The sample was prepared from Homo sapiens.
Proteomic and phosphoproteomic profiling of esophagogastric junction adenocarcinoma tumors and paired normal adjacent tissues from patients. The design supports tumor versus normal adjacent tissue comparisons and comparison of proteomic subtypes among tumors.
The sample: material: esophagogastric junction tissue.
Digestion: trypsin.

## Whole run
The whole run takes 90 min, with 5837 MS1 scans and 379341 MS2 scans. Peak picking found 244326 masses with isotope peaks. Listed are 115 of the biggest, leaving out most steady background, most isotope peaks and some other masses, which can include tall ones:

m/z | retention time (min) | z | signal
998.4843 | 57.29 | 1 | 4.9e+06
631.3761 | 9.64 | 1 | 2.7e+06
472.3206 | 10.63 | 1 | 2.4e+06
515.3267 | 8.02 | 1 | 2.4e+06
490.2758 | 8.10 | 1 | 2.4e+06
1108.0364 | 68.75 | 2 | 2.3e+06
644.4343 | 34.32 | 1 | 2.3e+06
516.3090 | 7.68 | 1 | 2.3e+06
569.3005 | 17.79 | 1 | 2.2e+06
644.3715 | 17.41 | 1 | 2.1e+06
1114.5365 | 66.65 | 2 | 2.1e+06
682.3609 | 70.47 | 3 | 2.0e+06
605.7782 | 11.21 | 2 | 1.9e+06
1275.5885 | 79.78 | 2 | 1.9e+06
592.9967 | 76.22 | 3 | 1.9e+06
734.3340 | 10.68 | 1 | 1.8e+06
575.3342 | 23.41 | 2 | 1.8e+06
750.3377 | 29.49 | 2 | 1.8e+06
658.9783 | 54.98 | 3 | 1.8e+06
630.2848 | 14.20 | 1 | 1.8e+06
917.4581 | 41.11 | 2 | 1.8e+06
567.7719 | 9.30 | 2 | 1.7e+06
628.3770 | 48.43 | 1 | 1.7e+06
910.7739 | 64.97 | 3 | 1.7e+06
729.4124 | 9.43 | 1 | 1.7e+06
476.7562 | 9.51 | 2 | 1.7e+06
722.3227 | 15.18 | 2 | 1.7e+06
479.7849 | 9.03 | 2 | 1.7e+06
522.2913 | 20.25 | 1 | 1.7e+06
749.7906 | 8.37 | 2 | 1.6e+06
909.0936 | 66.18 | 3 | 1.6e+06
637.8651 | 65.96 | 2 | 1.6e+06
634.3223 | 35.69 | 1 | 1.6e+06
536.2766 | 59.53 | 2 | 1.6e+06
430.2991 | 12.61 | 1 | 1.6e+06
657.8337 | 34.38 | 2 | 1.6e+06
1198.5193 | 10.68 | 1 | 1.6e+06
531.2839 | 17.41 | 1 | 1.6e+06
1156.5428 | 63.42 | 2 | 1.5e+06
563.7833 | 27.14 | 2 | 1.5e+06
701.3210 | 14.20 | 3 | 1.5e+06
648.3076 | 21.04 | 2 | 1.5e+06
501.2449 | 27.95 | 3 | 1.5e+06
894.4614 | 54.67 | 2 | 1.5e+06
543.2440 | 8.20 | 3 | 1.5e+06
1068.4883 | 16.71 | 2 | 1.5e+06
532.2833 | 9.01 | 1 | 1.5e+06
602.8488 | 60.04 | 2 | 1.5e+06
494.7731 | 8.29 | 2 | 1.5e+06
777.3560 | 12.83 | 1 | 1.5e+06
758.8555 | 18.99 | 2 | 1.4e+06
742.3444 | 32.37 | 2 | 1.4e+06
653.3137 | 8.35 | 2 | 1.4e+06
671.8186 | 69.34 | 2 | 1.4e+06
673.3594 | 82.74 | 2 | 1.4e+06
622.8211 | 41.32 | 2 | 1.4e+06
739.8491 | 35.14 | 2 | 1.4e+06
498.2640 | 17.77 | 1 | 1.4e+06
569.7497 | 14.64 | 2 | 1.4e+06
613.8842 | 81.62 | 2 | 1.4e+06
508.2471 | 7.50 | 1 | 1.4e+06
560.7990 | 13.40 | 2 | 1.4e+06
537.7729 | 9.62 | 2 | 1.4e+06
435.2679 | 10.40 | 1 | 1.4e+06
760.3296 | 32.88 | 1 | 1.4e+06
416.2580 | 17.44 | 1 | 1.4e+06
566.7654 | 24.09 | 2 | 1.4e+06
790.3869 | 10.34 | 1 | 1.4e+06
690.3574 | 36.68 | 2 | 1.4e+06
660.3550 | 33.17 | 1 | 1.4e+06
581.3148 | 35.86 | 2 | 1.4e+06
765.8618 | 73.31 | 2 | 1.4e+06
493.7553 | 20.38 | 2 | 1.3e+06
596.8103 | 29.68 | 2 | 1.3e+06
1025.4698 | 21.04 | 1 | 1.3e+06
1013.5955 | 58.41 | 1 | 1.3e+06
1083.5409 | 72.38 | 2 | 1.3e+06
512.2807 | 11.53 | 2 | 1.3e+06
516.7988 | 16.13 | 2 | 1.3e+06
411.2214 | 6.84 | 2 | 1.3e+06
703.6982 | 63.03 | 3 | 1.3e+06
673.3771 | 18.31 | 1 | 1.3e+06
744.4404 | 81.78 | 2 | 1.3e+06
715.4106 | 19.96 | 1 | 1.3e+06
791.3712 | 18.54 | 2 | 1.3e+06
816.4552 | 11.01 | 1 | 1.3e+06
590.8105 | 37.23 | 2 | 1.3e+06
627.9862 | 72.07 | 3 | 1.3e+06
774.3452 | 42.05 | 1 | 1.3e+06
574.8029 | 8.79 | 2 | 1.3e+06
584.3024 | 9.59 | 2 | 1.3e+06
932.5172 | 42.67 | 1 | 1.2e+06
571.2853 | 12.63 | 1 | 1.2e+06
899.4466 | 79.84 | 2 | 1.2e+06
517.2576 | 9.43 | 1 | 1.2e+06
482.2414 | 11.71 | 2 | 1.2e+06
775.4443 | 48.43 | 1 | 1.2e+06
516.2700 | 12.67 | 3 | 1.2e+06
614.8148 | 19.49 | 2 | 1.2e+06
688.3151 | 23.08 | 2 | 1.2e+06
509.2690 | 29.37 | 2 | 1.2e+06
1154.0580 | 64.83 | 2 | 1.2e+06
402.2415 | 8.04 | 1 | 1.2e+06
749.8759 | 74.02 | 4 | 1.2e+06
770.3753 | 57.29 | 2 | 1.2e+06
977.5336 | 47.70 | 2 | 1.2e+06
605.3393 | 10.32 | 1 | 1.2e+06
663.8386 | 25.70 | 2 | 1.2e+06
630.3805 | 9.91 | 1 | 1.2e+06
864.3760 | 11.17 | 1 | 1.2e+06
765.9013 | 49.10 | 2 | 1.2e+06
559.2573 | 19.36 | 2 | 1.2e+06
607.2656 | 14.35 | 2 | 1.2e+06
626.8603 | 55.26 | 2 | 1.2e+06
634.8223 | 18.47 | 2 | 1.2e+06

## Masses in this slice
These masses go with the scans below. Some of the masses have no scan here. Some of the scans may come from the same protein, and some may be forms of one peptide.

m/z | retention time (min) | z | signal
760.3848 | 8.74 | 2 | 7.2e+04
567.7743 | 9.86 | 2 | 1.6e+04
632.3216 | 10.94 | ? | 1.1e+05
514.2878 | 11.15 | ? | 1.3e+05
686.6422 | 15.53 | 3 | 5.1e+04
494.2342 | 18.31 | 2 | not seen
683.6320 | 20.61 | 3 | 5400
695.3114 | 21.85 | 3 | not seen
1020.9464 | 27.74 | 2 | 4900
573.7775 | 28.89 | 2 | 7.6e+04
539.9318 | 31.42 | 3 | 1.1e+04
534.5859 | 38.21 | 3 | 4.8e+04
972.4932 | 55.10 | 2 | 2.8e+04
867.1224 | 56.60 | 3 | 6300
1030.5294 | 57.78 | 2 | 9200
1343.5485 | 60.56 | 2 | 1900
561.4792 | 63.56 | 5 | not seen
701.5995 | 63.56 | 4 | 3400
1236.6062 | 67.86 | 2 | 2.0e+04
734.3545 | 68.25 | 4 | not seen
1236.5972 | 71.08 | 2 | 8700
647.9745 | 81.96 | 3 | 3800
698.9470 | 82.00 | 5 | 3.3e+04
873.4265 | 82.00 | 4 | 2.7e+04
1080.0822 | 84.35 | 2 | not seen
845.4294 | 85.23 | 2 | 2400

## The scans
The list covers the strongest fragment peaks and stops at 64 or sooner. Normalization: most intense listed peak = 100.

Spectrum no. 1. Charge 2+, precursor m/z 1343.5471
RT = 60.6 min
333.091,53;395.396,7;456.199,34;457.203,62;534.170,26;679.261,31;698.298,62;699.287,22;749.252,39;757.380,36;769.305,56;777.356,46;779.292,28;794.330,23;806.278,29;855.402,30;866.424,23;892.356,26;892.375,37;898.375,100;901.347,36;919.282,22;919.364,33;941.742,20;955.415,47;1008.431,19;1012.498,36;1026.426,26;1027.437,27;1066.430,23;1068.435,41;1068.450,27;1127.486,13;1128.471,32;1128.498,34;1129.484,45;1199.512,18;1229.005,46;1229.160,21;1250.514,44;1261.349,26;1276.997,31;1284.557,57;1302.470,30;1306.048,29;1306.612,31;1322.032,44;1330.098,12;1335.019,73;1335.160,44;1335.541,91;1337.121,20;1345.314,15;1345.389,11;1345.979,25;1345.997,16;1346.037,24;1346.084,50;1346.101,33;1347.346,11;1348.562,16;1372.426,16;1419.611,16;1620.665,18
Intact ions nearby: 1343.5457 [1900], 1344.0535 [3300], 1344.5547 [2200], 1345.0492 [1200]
Peak identities:
456.199	y3
698.298	y5
806.278	b7
898.375	y7
901.347	b8-H2O
919.364	b8
1008.431	y8-H2O
1026.426	y8
1027.437	y8+i
1066.430	b9
1127.486	y9
1199.512	y19^2
1335.019	prec-NH3^2
1620.665	y13
Best match: C[Carbamidomethyl]AGC[Carbamidomethyl]DELIFSNEYTQAENQNWH (prob. 90%)

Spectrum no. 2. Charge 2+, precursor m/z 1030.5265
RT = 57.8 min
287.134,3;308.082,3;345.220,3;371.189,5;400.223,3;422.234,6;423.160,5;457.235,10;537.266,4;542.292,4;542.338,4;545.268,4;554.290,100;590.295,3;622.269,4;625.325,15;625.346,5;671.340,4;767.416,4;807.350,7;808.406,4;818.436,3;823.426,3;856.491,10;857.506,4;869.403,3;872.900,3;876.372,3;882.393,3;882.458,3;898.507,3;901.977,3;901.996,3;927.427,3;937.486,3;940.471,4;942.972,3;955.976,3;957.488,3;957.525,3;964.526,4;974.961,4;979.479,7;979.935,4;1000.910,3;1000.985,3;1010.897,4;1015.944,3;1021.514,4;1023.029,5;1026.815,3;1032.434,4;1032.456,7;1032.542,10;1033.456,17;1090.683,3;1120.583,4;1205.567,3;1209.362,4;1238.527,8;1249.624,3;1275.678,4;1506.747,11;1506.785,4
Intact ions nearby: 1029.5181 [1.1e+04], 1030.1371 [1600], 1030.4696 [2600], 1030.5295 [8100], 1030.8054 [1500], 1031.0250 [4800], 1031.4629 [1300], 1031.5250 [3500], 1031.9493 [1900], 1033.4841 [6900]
Peak identities:
422.234	internal PPVQ
457.235	y4
537.266	y5-NH3
542.338	b5
554.290	y5
625.325	y6
856.491	b8
940.471	y8
955.976	b17-NH3^2
957.525	b9
1021.514	prec-H2O^2
1120.583	b10
1249.624	b11
1506.747	b13
Best match: KNVSINTVTYEWAPPVQN (prob. 90%)

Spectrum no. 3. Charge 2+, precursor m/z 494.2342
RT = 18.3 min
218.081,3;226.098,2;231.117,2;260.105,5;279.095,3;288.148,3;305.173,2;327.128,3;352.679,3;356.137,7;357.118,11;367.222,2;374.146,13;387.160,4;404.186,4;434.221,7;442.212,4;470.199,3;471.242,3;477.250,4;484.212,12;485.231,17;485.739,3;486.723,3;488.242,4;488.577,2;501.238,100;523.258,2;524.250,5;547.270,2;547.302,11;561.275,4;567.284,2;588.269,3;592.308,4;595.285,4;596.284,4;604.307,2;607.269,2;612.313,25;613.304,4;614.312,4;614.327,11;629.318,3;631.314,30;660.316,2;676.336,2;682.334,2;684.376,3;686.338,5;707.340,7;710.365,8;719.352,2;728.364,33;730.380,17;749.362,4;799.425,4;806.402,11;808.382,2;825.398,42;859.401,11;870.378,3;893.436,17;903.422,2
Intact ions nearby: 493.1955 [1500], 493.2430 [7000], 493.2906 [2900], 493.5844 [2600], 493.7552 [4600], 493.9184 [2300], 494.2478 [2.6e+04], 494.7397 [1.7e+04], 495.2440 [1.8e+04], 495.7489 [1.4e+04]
Peak identities:
260.105	b2
327.128	internal PGGD
356.137	b3-H2O
357.118	b3-NH3
374.146	b3
387.160	y4-NH3
404.186	y4
470.199	b4-NH3
484.212	y5-NH3
485.231	prec-H2O^2
501.238	y5
614.327	y6
710.365	y7-H2O
728.364	y7
859.401	y8
Best match: QMNIPGGDR (prob. 99%)

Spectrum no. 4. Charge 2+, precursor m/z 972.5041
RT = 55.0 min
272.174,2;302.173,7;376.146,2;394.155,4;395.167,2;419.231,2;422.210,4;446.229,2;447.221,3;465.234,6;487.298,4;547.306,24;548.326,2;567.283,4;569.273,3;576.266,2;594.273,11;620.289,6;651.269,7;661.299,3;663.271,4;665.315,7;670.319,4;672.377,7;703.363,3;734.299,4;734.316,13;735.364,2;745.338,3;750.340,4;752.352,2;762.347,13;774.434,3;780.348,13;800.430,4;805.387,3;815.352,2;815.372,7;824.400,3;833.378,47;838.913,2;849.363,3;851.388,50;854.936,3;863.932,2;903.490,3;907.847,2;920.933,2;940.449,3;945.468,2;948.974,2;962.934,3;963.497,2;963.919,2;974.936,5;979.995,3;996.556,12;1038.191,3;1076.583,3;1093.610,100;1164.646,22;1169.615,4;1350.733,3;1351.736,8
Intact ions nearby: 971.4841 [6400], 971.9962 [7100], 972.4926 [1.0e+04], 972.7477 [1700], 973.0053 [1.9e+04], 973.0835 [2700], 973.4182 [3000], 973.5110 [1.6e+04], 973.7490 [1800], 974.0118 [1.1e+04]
Peak identities:
302.173	b3
447.221	b4-H2O
465.234	b4
547.306	y10^2
567.283	internal PVQNQ
576.266	b5-H2O
594.273	b5
672.377	y6
762.347	b6-H2O
780.348	b6
800.430	y7
833.378	b7-H2O
851.388	b7
863.932	y15-NH3^2
963.497	prec-H2O^2
996.556	y9
1076.583	y10-NH3
1093.610	y10
1164.646	y11
1350.733	y12
Best match: TVTYEWAPPVQNQALAR (prob. 98%)

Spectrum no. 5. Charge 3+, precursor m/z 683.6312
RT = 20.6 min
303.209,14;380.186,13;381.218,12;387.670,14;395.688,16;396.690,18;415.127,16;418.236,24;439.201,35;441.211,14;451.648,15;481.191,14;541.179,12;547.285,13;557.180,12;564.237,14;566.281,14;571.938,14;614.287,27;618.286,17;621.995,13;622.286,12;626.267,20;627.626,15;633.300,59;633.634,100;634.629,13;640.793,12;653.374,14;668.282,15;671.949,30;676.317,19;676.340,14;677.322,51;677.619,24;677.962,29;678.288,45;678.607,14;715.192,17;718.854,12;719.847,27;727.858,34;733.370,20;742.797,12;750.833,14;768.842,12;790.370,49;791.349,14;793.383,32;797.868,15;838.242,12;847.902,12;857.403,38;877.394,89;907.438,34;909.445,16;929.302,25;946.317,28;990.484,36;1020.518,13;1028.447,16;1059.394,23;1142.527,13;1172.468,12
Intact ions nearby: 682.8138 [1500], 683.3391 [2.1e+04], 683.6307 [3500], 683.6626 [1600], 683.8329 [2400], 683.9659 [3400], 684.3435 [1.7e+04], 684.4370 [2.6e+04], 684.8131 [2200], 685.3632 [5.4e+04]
Peak identities:
303.209	y2
395.688	y6^2
415.127	b7-H2O^2
418.236	y3
439.201	y7^2
547.285	y4
614.287	y15^3
633.300	y16^3
633.634	y16^3+i
676.317	y5
677.619	prec-H2O^3
677.962	prec-NH3^3
678.288	b12-H2O^2
715.192	b6-NH3
718.854	y12-H2O^2
727.858	y12^2
742.797	b13-H2O^2
790.370	y6
847.902	y14-H2O^2
877.394	y7
929.302	b8-NH3
946.317	b8
990.484	y8
1059.394	b9
1172.468	b10
Best match: C[Trioxidation]GQEEHDVLLSNEEDRK (prob. 80%)

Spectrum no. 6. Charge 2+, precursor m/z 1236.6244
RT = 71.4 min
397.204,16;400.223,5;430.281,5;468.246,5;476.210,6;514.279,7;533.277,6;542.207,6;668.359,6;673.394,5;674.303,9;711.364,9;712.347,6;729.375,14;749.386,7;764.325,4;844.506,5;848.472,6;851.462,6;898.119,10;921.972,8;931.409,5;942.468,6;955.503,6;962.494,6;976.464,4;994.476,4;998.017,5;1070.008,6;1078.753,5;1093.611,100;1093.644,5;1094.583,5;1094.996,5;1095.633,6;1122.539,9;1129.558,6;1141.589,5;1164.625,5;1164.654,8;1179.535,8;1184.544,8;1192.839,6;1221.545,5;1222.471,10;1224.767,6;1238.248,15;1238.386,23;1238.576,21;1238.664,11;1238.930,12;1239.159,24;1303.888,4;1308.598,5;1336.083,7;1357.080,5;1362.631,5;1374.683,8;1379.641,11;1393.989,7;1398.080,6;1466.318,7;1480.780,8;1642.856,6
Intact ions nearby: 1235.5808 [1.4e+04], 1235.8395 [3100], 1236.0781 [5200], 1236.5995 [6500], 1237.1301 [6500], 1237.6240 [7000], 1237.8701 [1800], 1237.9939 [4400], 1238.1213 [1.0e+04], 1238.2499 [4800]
Compared with scan 4, this peptide measures about 528.24 Da heavier. Recurring here: that scan's y10 and y11. Shifted by that mass: scan 4's b5 to 1122.539 (b10 here), b6 to 1308.598 (b11 here), b7 to 1379.641 (b12 here).
Peak identities:
397.204	b4-NH3
430.281	y4
711.364	b7-H2O
712.347	b7-NH3
729.375	b7
921.972	y16^2
976.464	b9-NH3
1093.611	y10
1122.539	b10
1164.654	y11
1308.598	b11
1362.631	b12-NH3
1379.641	b12
1642.856	y14
Best match: NVSIN[Deamidated]TVTYEWAPPVQNQALAR (prob. 60%); alternatively N[Deamidated]VSINTVTYEWAPPVQNQALAR (prob. 20%)

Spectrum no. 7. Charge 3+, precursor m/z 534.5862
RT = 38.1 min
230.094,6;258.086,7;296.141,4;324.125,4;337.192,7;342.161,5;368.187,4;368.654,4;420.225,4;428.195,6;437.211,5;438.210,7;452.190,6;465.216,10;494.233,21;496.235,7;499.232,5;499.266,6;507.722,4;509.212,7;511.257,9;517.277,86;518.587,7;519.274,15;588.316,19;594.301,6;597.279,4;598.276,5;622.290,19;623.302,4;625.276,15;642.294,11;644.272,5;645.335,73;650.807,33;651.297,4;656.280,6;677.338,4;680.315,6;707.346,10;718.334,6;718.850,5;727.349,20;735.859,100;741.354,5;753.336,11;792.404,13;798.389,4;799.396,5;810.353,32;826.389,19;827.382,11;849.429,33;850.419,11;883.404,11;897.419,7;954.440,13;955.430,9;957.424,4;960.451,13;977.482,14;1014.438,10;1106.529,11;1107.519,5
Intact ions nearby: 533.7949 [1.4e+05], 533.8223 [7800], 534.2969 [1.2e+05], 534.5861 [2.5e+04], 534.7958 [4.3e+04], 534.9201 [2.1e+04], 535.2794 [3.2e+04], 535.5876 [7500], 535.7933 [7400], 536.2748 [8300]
Peak identities:
368.654	b7-NH3^2
420.225	y3
437.211	internal LGHE
452.190	internal GHEQ
496.235	b5
499.266	y4-H2O
507.722	b10^2
517.277	y4
588.316	y5
597.279	a6
622.290	y11^2
625.276	b6
642.294	y12-NH3^2
645.335	y6
650.807	y12^2
707.346	y13^2
727.349	y14-NH3^2
735.859	y14^2
753.336	b7
792.404	y7
810.353	b8
849.429	y8
957.424	b9
960.451	y9-NH3
977.482	y9
1014.438	b10
1106.529	y10
Best match: MGLGHEQGFGAPC[Carbamidomethyl]LK (prob. 99%)

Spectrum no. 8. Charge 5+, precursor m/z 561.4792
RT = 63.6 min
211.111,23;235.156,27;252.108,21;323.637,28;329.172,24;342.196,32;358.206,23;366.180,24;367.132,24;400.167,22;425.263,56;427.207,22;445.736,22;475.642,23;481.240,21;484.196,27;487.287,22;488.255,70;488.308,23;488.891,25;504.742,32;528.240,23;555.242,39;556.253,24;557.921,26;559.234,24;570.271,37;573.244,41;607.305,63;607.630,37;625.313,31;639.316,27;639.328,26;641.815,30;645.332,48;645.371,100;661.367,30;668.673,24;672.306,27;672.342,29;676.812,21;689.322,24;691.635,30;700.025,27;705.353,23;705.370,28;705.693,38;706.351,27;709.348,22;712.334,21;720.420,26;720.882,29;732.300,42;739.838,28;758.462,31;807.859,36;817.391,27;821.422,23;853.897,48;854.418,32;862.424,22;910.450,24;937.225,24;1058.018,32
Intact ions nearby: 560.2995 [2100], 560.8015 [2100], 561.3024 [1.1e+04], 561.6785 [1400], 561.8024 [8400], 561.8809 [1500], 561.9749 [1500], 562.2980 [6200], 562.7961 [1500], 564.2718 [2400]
Peak identities:
367.132	internal NHD
425.263	y3
484.196	b5-H2O
488.255	y8^2
555.242	b6-H2O
573.244	b6
607.305	y15^3
668.673	y17^3
672.306	b7
853.897	y14^2
862.424	y7
910.450	y15^2
1058.018	y18-NH3^2
Best match: GSVEEAVQALIDLHNHDLGENHHLR (prob. 90%)

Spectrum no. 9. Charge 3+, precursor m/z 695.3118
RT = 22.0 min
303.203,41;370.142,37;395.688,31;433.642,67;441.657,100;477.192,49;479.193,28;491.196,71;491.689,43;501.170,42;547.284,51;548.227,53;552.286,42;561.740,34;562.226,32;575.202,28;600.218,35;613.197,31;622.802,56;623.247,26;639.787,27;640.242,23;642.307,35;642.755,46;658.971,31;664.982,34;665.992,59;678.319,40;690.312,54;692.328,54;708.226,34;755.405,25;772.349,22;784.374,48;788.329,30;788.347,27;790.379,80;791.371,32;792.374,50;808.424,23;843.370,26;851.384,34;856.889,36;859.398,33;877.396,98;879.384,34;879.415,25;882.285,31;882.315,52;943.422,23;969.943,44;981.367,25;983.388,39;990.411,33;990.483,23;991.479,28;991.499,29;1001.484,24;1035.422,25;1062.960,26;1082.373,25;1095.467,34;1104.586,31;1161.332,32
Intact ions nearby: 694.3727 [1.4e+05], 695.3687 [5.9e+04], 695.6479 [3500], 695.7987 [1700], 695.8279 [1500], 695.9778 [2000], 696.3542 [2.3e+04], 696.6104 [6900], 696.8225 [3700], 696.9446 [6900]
Peak identities:
395.688	y6^2
441.657	b7^2
491.196	b8^2
501.170	b4
547.284	y4
552.286	y9^2
613.197	b5-NH3
772.349	y6-H2O
790.379	y6
792.374	y13^2
859.398	y7-H2O
877.396	y7
882.315	b7
981.367	b8
990.483	y8
991.479	y8+i
Best match: [Delta:H(2)C(2)]-C[Carbamidomethyl]GQEEHDVLLSNEEDRK (prob. 30%)

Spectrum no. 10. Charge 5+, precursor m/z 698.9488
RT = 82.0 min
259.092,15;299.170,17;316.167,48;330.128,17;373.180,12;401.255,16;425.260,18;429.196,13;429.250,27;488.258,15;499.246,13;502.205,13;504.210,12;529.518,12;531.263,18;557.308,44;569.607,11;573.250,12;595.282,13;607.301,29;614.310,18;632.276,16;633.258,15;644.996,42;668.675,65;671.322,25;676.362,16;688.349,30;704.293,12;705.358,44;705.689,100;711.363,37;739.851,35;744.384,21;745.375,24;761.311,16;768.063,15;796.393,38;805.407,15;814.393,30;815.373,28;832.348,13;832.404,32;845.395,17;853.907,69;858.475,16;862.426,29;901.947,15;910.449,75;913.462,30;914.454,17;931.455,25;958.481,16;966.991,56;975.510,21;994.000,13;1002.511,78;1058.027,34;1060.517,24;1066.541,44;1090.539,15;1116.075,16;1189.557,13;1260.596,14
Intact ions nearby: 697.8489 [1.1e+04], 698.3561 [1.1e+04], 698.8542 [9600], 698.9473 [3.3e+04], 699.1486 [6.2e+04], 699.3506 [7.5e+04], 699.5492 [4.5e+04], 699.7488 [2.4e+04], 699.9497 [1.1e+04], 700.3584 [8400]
Against scan 8, the neutral mass is about 687.35 Da heavier. Recurring here: that scan's y3, y7, y8^2, y14^2, y15^2, y15^3 and y17^3. Moved by the same mass: scan 8's b6 to 1260.596 (b12 here).
Peak identities:
259.092	internal EE
299.170	internal AVQ
316.167	b3
330.128	internal EEA
401.255	a4
425.260	y3
429.196	internal VEEA
429.250	b4
488.258	y8^2
531.263	y13^3
557.308	b5
569.607	y14^3
607.301	y15^3
644.996	y16^3
668.675	y17^3
671.322	y11^2
676.362	y5
688.349	b6
711.363	y18^3
739.851	y12^2
744.384	y19^3
745.375	b7
768.063	y20^3
796.393	y13^2
805.407	y6
814.393	b8-H2O
815.373	b8-NH3
832.404	b8
845.395	y7-NH3
853.907	y14^2
862.426	y7
910.449	y15^2
913.462	b9-H2O
914.454	b9-NH3
958.481	y8-NH3
966.991	y16^2
975.510	y8
994.000	y17-NH3^2
1002.511	y17^2
1058.027	y18-NH3^2
1060.517	b10
1066.541	y18^2
1090.539	y9
1116.075	y19^2
1189.557	b11
1260.596	b12
Best match: MALIQMGSVEEAVQALIDLHNHDLGENHHLR (prob. 99%)

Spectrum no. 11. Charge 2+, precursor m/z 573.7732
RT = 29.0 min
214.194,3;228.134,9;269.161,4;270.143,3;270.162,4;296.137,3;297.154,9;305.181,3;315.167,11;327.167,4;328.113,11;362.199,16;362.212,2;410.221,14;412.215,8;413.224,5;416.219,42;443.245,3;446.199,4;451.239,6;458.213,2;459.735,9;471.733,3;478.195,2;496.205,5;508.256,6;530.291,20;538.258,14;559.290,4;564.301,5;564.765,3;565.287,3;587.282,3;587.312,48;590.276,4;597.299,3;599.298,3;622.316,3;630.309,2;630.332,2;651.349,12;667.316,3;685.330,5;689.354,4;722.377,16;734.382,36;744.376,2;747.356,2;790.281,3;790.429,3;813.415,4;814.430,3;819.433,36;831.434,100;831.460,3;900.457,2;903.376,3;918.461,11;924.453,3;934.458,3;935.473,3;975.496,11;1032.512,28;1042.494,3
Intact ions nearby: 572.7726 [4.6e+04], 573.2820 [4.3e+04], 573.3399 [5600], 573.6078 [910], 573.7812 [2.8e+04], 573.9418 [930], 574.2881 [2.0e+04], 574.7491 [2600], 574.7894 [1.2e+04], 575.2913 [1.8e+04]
Peak identities:
328.113	b3
410.221	y7^2
478.195	b5-H2O
496.205	b5
538.258	y4
564.765	prec-H2O^2
651.349	y5
722.377	y6
819.433	y7
934.458	y8
Best match: [Delta:H(2)C(2)]-EGDPAIYAER (prob. 70%)

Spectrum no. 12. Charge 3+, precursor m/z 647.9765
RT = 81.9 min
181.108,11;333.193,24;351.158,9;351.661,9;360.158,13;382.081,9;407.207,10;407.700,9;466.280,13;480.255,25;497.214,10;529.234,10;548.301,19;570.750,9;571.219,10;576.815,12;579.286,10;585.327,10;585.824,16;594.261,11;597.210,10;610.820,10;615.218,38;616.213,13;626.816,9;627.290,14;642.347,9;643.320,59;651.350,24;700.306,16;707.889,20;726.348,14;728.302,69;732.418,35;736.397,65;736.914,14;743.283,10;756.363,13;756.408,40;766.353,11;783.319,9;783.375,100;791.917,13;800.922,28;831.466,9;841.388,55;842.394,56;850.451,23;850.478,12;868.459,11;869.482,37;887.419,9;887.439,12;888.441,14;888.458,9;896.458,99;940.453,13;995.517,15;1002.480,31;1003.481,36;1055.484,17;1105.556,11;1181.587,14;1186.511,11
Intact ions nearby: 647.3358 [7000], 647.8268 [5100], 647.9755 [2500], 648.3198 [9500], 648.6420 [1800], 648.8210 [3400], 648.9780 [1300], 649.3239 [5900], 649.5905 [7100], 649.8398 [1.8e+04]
Peak identities:
333.193	y2
360.158	internal DMI
480.255	y3
497.214	internal YFW
597.210	b5-H2O
615.218	b5
643.320	y4
700.306	a6
728.302	b6
756.408	y5
841.388	b7
842.394	b7+i
887.439	y6
940.453	b8
1002.480	y7
1003.481	y7+i
1055.484	b9
1186.511	b10
Best match: STC[Carbamidomethyl]HELLVDMIYFWK (prob. 99%)

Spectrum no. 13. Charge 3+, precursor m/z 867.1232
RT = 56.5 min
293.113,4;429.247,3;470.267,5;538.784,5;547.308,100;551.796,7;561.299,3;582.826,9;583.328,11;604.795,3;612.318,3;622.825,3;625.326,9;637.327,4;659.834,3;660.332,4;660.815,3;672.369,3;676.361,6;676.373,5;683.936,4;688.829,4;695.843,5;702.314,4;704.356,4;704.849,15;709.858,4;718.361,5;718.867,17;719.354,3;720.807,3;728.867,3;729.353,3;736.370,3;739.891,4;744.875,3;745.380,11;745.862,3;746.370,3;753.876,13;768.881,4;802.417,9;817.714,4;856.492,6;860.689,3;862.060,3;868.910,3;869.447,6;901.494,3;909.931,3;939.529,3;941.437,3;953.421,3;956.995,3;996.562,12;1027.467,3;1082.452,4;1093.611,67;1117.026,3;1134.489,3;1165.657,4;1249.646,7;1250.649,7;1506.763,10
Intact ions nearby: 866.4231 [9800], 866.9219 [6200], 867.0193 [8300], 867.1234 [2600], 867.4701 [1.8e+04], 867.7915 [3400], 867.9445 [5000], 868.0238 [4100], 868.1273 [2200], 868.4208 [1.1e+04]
Against scan 2, this peptide measures about 539.31 Da heavier. Recurring here: that scan's b8, b11 and b13. Shifted by that mass: scan 2's y4 to 996.562 (y9 here), y5 to 1093.611 (y10 here).
Peak identities:
293.113	internal YE
429.247	b4
470.267	b9-H2O^2
547.308	y10^2
551.796	b10-H2O^2
582.826	y11^2
583.328	y11^2+i
625.326	b11^2
672.369	y6
709.858	b12-NH3^2
718.361	b12^2
744.875	b13-H2O^2
745.380	b13-NH3^2
753.876	b13^2
802.417	b14^2
856.492	b8
939.529	b9-H2O
996.562	y9
1093.611	y10
1249.646	b11
1250.649	b11+i
1506.763	b13
Best match: KNVSINTVTYEWAPPVQNQALAR (prob. 90%)

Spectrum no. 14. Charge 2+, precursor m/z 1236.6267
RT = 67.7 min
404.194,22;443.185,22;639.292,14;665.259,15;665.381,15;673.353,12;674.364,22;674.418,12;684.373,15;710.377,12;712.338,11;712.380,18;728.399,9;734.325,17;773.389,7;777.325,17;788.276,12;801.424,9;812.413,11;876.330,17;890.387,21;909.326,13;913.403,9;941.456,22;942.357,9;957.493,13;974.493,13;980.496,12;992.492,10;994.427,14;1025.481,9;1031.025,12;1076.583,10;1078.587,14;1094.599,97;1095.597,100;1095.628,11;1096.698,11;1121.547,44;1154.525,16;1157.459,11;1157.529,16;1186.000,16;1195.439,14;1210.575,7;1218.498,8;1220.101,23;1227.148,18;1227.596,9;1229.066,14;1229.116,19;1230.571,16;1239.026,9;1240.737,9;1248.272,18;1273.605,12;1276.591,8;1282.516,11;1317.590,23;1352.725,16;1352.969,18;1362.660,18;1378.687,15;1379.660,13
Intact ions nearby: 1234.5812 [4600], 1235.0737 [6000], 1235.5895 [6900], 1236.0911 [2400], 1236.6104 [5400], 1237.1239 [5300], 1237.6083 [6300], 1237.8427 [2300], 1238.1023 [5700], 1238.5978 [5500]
Peak identities:
673.353	y6
710.377	b7-H2O
728.399	b7
801.424	y7
812.413	b8-NH3
974.493	b9-H2O
992.492	b9
1094.599	y10
1095.597	y10+i
1121.547	b10
1378.687	b12
Best match: NVSINTVTYEWAPPVQNQALAR[Deamidated] (prob. 35%); alternatively NVSINTVTYEWAPPVQN[Deamidated]QALAR (prob. 30%); alternatively NVSINTVTYEWAPPVQNQ[Deamidated]ALAR (prob. 10%)

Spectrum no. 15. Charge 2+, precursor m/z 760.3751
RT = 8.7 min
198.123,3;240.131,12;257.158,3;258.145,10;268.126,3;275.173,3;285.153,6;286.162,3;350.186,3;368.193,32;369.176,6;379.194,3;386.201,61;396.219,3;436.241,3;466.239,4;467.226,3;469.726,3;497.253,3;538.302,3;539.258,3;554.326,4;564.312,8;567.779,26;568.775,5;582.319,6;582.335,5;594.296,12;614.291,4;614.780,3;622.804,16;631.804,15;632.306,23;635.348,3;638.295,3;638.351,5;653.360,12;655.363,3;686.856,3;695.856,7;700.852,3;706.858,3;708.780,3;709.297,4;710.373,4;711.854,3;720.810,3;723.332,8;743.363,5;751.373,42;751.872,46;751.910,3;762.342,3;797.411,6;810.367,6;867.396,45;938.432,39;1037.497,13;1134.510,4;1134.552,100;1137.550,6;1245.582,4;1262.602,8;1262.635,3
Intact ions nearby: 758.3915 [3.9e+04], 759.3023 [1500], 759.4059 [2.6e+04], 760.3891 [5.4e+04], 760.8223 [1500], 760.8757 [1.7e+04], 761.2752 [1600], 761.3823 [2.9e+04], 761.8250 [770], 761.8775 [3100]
Peak identities:
240.131	b2-H2O
257.158	internal KQ
258.145	b2
368.193	b3-H2O
369.176	b3-NH3
386.201	b3
466.239	y3
469.726	y9^2
554.326	a5
564.312	b5-H2O
567.779	y11^2
582.319	b5
594.296	y5
622.804	y12-H2O^2
631.804	y12^2
632.306	y12^2+i
635.348	b6-H2O
653.360	b6
686.856	y13-H2O^2
695.856	y13^2
710.373	b7
723.332	y6
751.373	prec-H2O^2
751.872	prec-NH3^2
797.411	b8
810.367	y7
867.396	y8
938.432	y9
1037.497	y10
1134.552	y11
1245.582	y12-NH3
1262.602	y12
Best match: EKQPVAGSEGAQYR (prob. 99%)

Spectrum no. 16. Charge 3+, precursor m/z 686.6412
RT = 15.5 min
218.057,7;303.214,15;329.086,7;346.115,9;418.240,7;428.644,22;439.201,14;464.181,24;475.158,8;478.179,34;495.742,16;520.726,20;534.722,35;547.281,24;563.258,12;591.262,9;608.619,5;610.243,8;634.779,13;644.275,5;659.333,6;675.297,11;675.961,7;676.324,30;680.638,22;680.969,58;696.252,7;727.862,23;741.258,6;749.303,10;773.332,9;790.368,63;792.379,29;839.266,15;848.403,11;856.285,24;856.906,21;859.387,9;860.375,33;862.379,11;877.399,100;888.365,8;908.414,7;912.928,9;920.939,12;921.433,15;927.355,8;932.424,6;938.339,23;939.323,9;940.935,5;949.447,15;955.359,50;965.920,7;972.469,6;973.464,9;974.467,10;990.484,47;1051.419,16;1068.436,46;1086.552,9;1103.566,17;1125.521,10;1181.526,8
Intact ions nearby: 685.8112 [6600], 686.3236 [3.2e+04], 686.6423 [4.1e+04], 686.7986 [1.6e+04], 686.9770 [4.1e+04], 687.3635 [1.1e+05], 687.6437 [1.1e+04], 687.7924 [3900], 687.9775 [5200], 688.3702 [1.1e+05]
Peak identities:
218.057	b2
303.214	y2
329.086	b3-NH3
346.115	b3
418.240	y3
428.644	b7^2
439.201	y7^2
475.158	b4
478.179	b8^2
495.742	y8^2
534.722	b9^2
547.281	y4
591.262	b10^2
634.779	b11^2
659.333	y11^2
676.324	y5
680.638	prec-H2O^3
680.969	prec-NH3^3
727.862	y12^2
741.258	b6
773.332	y6-NH3
790.368	y6
792.379	y13^2
839.266	b7-NH3
848.403	y14-NH3^2
856.285	b7
856.906	y14^2
859.387	y7-H2O
860.375	y7-NH3
877.399	y7
920.939	y15^2
921.433	y15^2+i
927.355	a8
938.339	b8-NH3
940.935	y16-NH3^2
949.447	y16^2
955.359	b8
972.469	y8-H2O
973.464	y8-NH3
974.467	y8-NH3+i
990.484	y8
1051.419	b9-NH3
1068.436	b9
1086.552	y9-NH3
1103.566	y9
1181.526	b10
Best match: C[Carbamidomethyl]GQEEHDVLLSNEEDRK (prob. 99%)

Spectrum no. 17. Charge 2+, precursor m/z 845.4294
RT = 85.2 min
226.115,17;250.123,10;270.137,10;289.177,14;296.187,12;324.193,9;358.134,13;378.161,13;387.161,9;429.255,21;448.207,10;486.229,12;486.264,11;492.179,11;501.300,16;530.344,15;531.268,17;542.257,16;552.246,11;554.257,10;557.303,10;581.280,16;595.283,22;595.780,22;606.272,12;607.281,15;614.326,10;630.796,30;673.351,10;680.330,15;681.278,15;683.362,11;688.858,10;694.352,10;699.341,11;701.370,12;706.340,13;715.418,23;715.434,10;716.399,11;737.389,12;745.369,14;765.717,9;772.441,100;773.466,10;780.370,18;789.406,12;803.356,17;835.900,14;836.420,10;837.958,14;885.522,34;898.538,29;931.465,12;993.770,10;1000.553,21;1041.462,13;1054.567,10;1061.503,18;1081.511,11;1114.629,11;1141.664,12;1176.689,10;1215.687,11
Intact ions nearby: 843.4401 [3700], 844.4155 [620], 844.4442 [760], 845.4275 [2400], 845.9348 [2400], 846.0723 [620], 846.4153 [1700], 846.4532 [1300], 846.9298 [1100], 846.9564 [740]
Compared with scan 10, this peptide measures about 1800.86 Da lighter. Recurring here: scan 10's b4, b5 and b7.
Peak identities:
429.255	b4
501.300	y5
557.303	b5
745.369	b7
836.420	prec-H2O^2
931.465	b9
Best match: MALIQMGSVEEAVQAL (prob. 80%)

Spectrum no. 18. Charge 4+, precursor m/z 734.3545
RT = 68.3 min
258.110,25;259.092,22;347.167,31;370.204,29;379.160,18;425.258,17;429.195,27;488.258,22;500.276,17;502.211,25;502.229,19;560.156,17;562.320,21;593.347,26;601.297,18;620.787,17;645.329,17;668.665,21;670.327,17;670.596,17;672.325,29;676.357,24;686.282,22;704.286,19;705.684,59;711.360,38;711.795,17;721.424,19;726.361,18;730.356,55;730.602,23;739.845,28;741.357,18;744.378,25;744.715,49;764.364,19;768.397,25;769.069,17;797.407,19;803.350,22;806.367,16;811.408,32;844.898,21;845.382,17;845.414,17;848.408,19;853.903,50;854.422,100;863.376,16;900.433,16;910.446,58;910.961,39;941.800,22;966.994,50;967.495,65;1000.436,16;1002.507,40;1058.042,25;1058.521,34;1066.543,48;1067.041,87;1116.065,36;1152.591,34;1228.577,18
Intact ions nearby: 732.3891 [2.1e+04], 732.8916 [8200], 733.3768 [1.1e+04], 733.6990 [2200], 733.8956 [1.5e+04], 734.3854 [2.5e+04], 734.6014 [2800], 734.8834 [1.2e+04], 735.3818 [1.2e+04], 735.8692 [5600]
Against scan 8, the neutral mass is about 131.03 Da heavier. The peaks in common include scan 8's y3, y8^2, y14^2, y15^2 and y17^3. Shifted by that mass: that scan's b6 to 704.286 (b7 here), b7 to 803.350 (b8 here).
Peak identities:
259.092	internal EE
370.204	internal AVQA
425.258	y3
429.195	internal VEEA
488.258	y8^2
562.320	y4
668.665	y17^3
676.357	y5
686.282	b7-H2O
704.286	b7
711.360	y18^3
739.845	y12^2
744.378	y19^3
744.715	y19^3+i
797.407	b15^2
803.350	b8
844.898	y14-H2O^2
845.382	y14-NH3^2
845.414	y7-NH3
853.903	y14^2
854.422	b16^2
910.446	y15^2
966.994	y16^2
967.495	y16^2+i
1002.507	y17^2
1058.042	y18-NH3^2
1066.543	y18^2
1067.041	y18^2+i
1116.065	y19^2
Best match: MGSVEEAVQALIDLHNHDLGENHHLR (prob. 99%)

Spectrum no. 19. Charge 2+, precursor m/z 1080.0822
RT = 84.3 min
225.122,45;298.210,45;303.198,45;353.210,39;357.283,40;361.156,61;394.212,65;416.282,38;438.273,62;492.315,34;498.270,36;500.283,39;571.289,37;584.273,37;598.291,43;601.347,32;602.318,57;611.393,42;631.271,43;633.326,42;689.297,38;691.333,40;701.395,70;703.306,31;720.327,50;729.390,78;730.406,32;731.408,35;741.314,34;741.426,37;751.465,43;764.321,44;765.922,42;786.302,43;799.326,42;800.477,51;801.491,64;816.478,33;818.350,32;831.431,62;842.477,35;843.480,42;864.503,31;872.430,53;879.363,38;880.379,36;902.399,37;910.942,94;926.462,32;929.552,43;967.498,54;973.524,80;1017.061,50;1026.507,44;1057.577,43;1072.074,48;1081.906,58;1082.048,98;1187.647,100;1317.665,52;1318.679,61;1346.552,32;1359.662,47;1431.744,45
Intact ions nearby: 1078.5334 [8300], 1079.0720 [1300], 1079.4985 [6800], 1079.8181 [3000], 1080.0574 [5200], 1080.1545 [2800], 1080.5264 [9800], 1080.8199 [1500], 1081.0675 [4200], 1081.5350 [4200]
Peak identities:
303.198	y3
416.282	y4
500.283	b4
601.347	b5
701.395	a7
729.390	b7
800.477	y8
842.477	b8
973.524	b9
1057.577	y10
1317.665	y12
1318.679	y12+i
1359.662	b12
Best match: ILLC[Carbamidomethyl]TGAIMEEQAAELLGVK (prob. 90%)

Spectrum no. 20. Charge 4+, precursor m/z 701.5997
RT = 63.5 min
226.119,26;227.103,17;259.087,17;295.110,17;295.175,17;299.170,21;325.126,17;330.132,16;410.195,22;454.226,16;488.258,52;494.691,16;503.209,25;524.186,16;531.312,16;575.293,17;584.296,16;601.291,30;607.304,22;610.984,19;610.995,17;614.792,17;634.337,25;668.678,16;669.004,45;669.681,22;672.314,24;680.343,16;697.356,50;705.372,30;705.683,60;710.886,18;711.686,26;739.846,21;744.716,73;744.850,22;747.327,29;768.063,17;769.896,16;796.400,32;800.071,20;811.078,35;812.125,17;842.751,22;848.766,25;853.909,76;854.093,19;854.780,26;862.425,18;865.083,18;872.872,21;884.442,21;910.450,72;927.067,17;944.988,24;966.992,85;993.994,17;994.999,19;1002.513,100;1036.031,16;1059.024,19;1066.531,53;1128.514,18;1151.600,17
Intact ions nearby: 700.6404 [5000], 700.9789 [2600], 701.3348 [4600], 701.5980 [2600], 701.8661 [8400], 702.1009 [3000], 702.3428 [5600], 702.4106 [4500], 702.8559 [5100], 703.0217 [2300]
The same neutral mass as scan 8, at another charge and at about the same time. Shared peaks include scan 8's b7, y7, y8^2, y14^2, y15^2, y15^3 and y17^3.
Peak identities:
226.119	b3-H2O
299.170	internal AVQ
330.132	internal EEA
488.258	y8^2
607.304	y15^3
668.678	y17^3
672.314	b7
697.356	prec-NH3^4
739.846	y12^2
768.063	y20^3
796.400	y13^2
811.078	y21^3
853.909	y14^2
854.093	y22^3
862.425	y7
910.450	y15^2
966.992	y16^2
993.994	y17-NH3^2
1002.513	y17^2
1066.531	y18^2
1151.600	y20^2
Best match: GSVEEAVQALIDLHNHDLGENHHLR (prob. 99%)

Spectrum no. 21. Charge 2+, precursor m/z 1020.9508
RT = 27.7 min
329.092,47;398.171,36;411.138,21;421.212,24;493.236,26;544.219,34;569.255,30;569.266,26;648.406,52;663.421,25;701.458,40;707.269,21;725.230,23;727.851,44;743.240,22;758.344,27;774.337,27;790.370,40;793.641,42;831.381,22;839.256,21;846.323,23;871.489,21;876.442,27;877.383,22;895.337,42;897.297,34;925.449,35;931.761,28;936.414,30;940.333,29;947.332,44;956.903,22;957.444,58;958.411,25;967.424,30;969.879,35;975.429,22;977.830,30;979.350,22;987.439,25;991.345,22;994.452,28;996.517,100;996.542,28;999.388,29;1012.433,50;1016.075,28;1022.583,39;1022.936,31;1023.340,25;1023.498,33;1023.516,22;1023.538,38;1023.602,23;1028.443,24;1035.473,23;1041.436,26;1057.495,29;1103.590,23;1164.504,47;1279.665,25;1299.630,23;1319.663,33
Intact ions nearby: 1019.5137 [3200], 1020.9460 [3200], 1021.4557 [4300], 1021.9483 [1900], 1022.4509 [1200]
Peak identities:
329.092	b3
790.370	y6
839.256	b7
1012.433	prec-NH3^2
1164.504	b10
Best match: C[Carbamidomethyl]GQ[Ammonia-loss]EEHDVLLSNEEDRK (prob. 40%)

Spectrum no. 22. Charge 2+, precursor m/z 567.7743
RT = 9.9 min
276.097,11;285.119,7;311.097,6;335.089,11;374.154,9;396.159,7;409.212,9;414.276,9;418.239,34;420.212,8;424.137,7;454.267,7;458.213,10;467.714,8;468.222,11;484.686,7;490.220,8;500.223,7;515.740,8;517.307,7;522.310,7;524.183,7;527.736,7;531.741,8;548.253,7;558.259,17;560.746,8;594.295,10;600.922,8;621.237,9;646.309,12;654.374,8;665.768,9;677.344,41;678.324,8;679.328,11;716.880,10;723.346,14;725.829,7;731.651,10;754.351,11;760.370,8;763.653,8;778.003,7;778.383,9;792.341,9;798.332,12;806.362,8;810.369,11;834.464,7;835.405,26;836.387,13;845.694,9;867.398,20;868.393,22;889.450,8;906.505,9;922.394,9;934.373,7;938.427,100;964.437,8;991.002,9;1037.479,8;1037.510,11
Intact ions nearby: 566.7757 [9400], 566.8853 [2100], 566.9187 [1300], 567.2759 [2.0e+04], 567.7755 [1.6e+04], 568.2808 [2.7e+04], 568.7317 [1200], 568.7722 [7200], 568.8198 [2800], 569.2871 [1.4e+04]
Against scan 15, this peptide measures about 385.20 Da lighter. The peaks in common include scan 15's y5, y6, y7, y8, y9 and y10.
Peak identities:
594.295	y5
723.346	y6
810.369	y7
867.398	y8
938.427	y9
1037.510	y10
Best match: PVAGSEGAQYR (prob. 99%)

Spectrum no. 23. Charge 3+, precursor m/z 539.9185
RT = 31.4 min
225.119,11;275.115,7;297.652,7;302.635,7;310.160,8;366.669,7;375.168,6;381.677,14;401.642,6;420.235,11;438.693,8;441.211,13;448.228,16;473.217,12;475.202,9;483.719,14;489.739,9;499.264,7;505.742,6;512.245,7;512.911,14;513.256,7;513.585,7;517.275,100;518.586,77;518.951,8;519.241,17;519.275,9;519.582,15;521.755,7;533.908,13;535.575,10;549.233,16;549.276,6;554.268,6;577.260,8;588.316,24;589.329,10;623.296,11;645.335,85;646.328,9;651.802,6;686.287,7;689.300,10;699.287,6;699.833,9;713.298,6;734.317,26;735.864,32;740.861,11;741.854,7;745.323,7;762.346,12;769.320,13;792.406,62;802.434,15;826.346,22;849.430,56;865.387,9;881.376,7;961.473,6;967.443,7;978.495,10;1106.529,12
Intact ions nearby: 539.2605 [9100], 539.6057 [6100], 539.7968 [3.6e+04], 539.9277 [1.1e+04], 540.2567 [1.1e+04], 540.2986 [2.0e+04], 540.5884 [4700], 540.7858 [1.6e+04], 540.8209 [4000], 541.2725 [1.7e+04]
Against scan 7, this peptide measures about 16.00 Da heavier. Shared peaks include that scan's y3, y4, y5, y6, y7, y8, y10 and y14^2. Shifted by that mass: that scan's b7 to 769.320, b8 to 826.346.
Peak identities:
375.168	b4
420.235	y3
448.228	b5-CH4SO
517.275	y4
518.586	prec-CH4SO^3
588.316	y5
645.335	y6
735.864	y14^2
762.346	b8-CH4SO
769.320	b7
792.406	y7
826.346	b8
849.430	y8
1106.529	y10
Best match: M[Oxidation]GLGHEQGFGAPC[Carbamidomethyl]LK (prob. 99%)

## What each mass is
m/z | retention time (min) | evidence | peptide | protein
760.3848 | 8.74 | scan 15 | EKQPVAGSEGAQYR | TES
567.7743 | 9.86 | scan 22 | PVAGSEGAQYR | TES
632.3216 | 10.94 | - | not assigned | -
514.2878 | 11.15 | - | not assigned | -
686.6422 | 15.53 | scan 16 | C[Carbamidomethyl]GQEEHDVLLSNEEDRK | TES
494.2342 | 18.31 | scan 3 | QMNIPGGDR | TES
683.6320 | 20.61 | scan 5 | C[Trioxidation]GQEEHDVLLSNEEDRK (uncertain) | TES, if the peptide is right
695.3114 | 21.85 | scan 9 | [Delta:H(2)C(2)]-C[Carbamidomethyl]GQEEHDVLLSNEEDRK (only a guess) | TES, if the peptide is right
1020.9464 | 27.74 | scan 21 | C[Carbamidomethyl]GQ[Ammonia-loss]EEHDVLLSNEEDRK (only a guess) | TES, if the peptide is right
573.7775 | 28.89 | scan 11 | [Delta:H(2)C(2)]-EGDPAIYAER (uncertain) | TES, if the peptide is right
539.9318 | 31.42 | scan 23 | M[Oxidation]GLGHEQGFGAPC[Carbamidomethyl]LK | TES
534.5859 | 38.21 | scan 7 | MGLGHEQGFGAPC[Carbamidomethyl]LK | TES
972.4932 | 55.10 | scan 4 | TVTYEWAPPVQNQALAR | TES
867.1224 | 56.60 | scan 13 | KNVSINTVTYEWAPPVQNQALAR | TES
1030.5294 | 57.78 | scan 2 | KNVSINTVTYEWAPPVQN | TES
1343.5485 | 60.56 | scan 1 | C[Carbamidomethyl]AGC[Carbamidomethyl]DELIFSNEYTQAENQNWH | TES
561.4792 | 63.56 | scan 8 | GSVEEAVQALIDLHNHDLGENHHLR | PTBP1
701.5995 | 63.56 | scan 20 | GSVEEAVQALIDLHNHDLGENHHLR | PTBP1
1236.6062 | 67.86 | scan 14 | NVSINTVTYEWAPPVQNQALAR[Deamidated] (only a guess) | TES, if the peptide is right
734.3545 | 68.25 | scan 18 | MGSVEEAVQALIDLHNHDLGENHHLR | PTBP1
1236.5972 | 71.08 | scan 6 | NVSIN[Deamidated]TVTYEWAPPVQNQALAR (site uncertain) | TES
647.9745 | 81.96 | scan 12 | STC[Carbamidomethyl]HELLVDMIYFWK | TES
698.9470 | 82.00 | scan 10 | MALIQMGSVEEAVQALIDLHNHDLGENHHLR | PTBP1
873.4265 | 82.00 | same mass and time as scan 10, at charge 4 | MALIQMGSVEEAVQALIDLHNHDLGENHHLR | PTBP1
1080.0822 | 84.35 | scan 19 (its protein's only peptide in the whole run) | ILLC[Carbamidomethyl]TGAIMEEQAAELLGVK | EEF1AKMT1 (rests on one peptide)
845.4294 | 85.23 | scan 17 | MALIQMGSVEEAVQAL (uncertain) | PTBP1, if the peptide is right

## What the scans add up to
- Scans 1, 2, 3, 4, 6, 7, 12, 13, 15, 16, 22 and 23: 11 peptides of Testin (TES, Q9UGI8). These scans cover residues 10-24, 46-62, 102-124, 133-146, 205-213, 269-283 and 301-322 of its 421 residues. Scans 5, 9, 11, 14 and 21 may belong here too.
- Scans 8, 10, 18 and 20: 3 peptides of Polypyrimidine tract-binding protein 1 (PTBP1, P26599). These scans cover residues 519-549 of its 557 residues. Scan 17 may belong here too.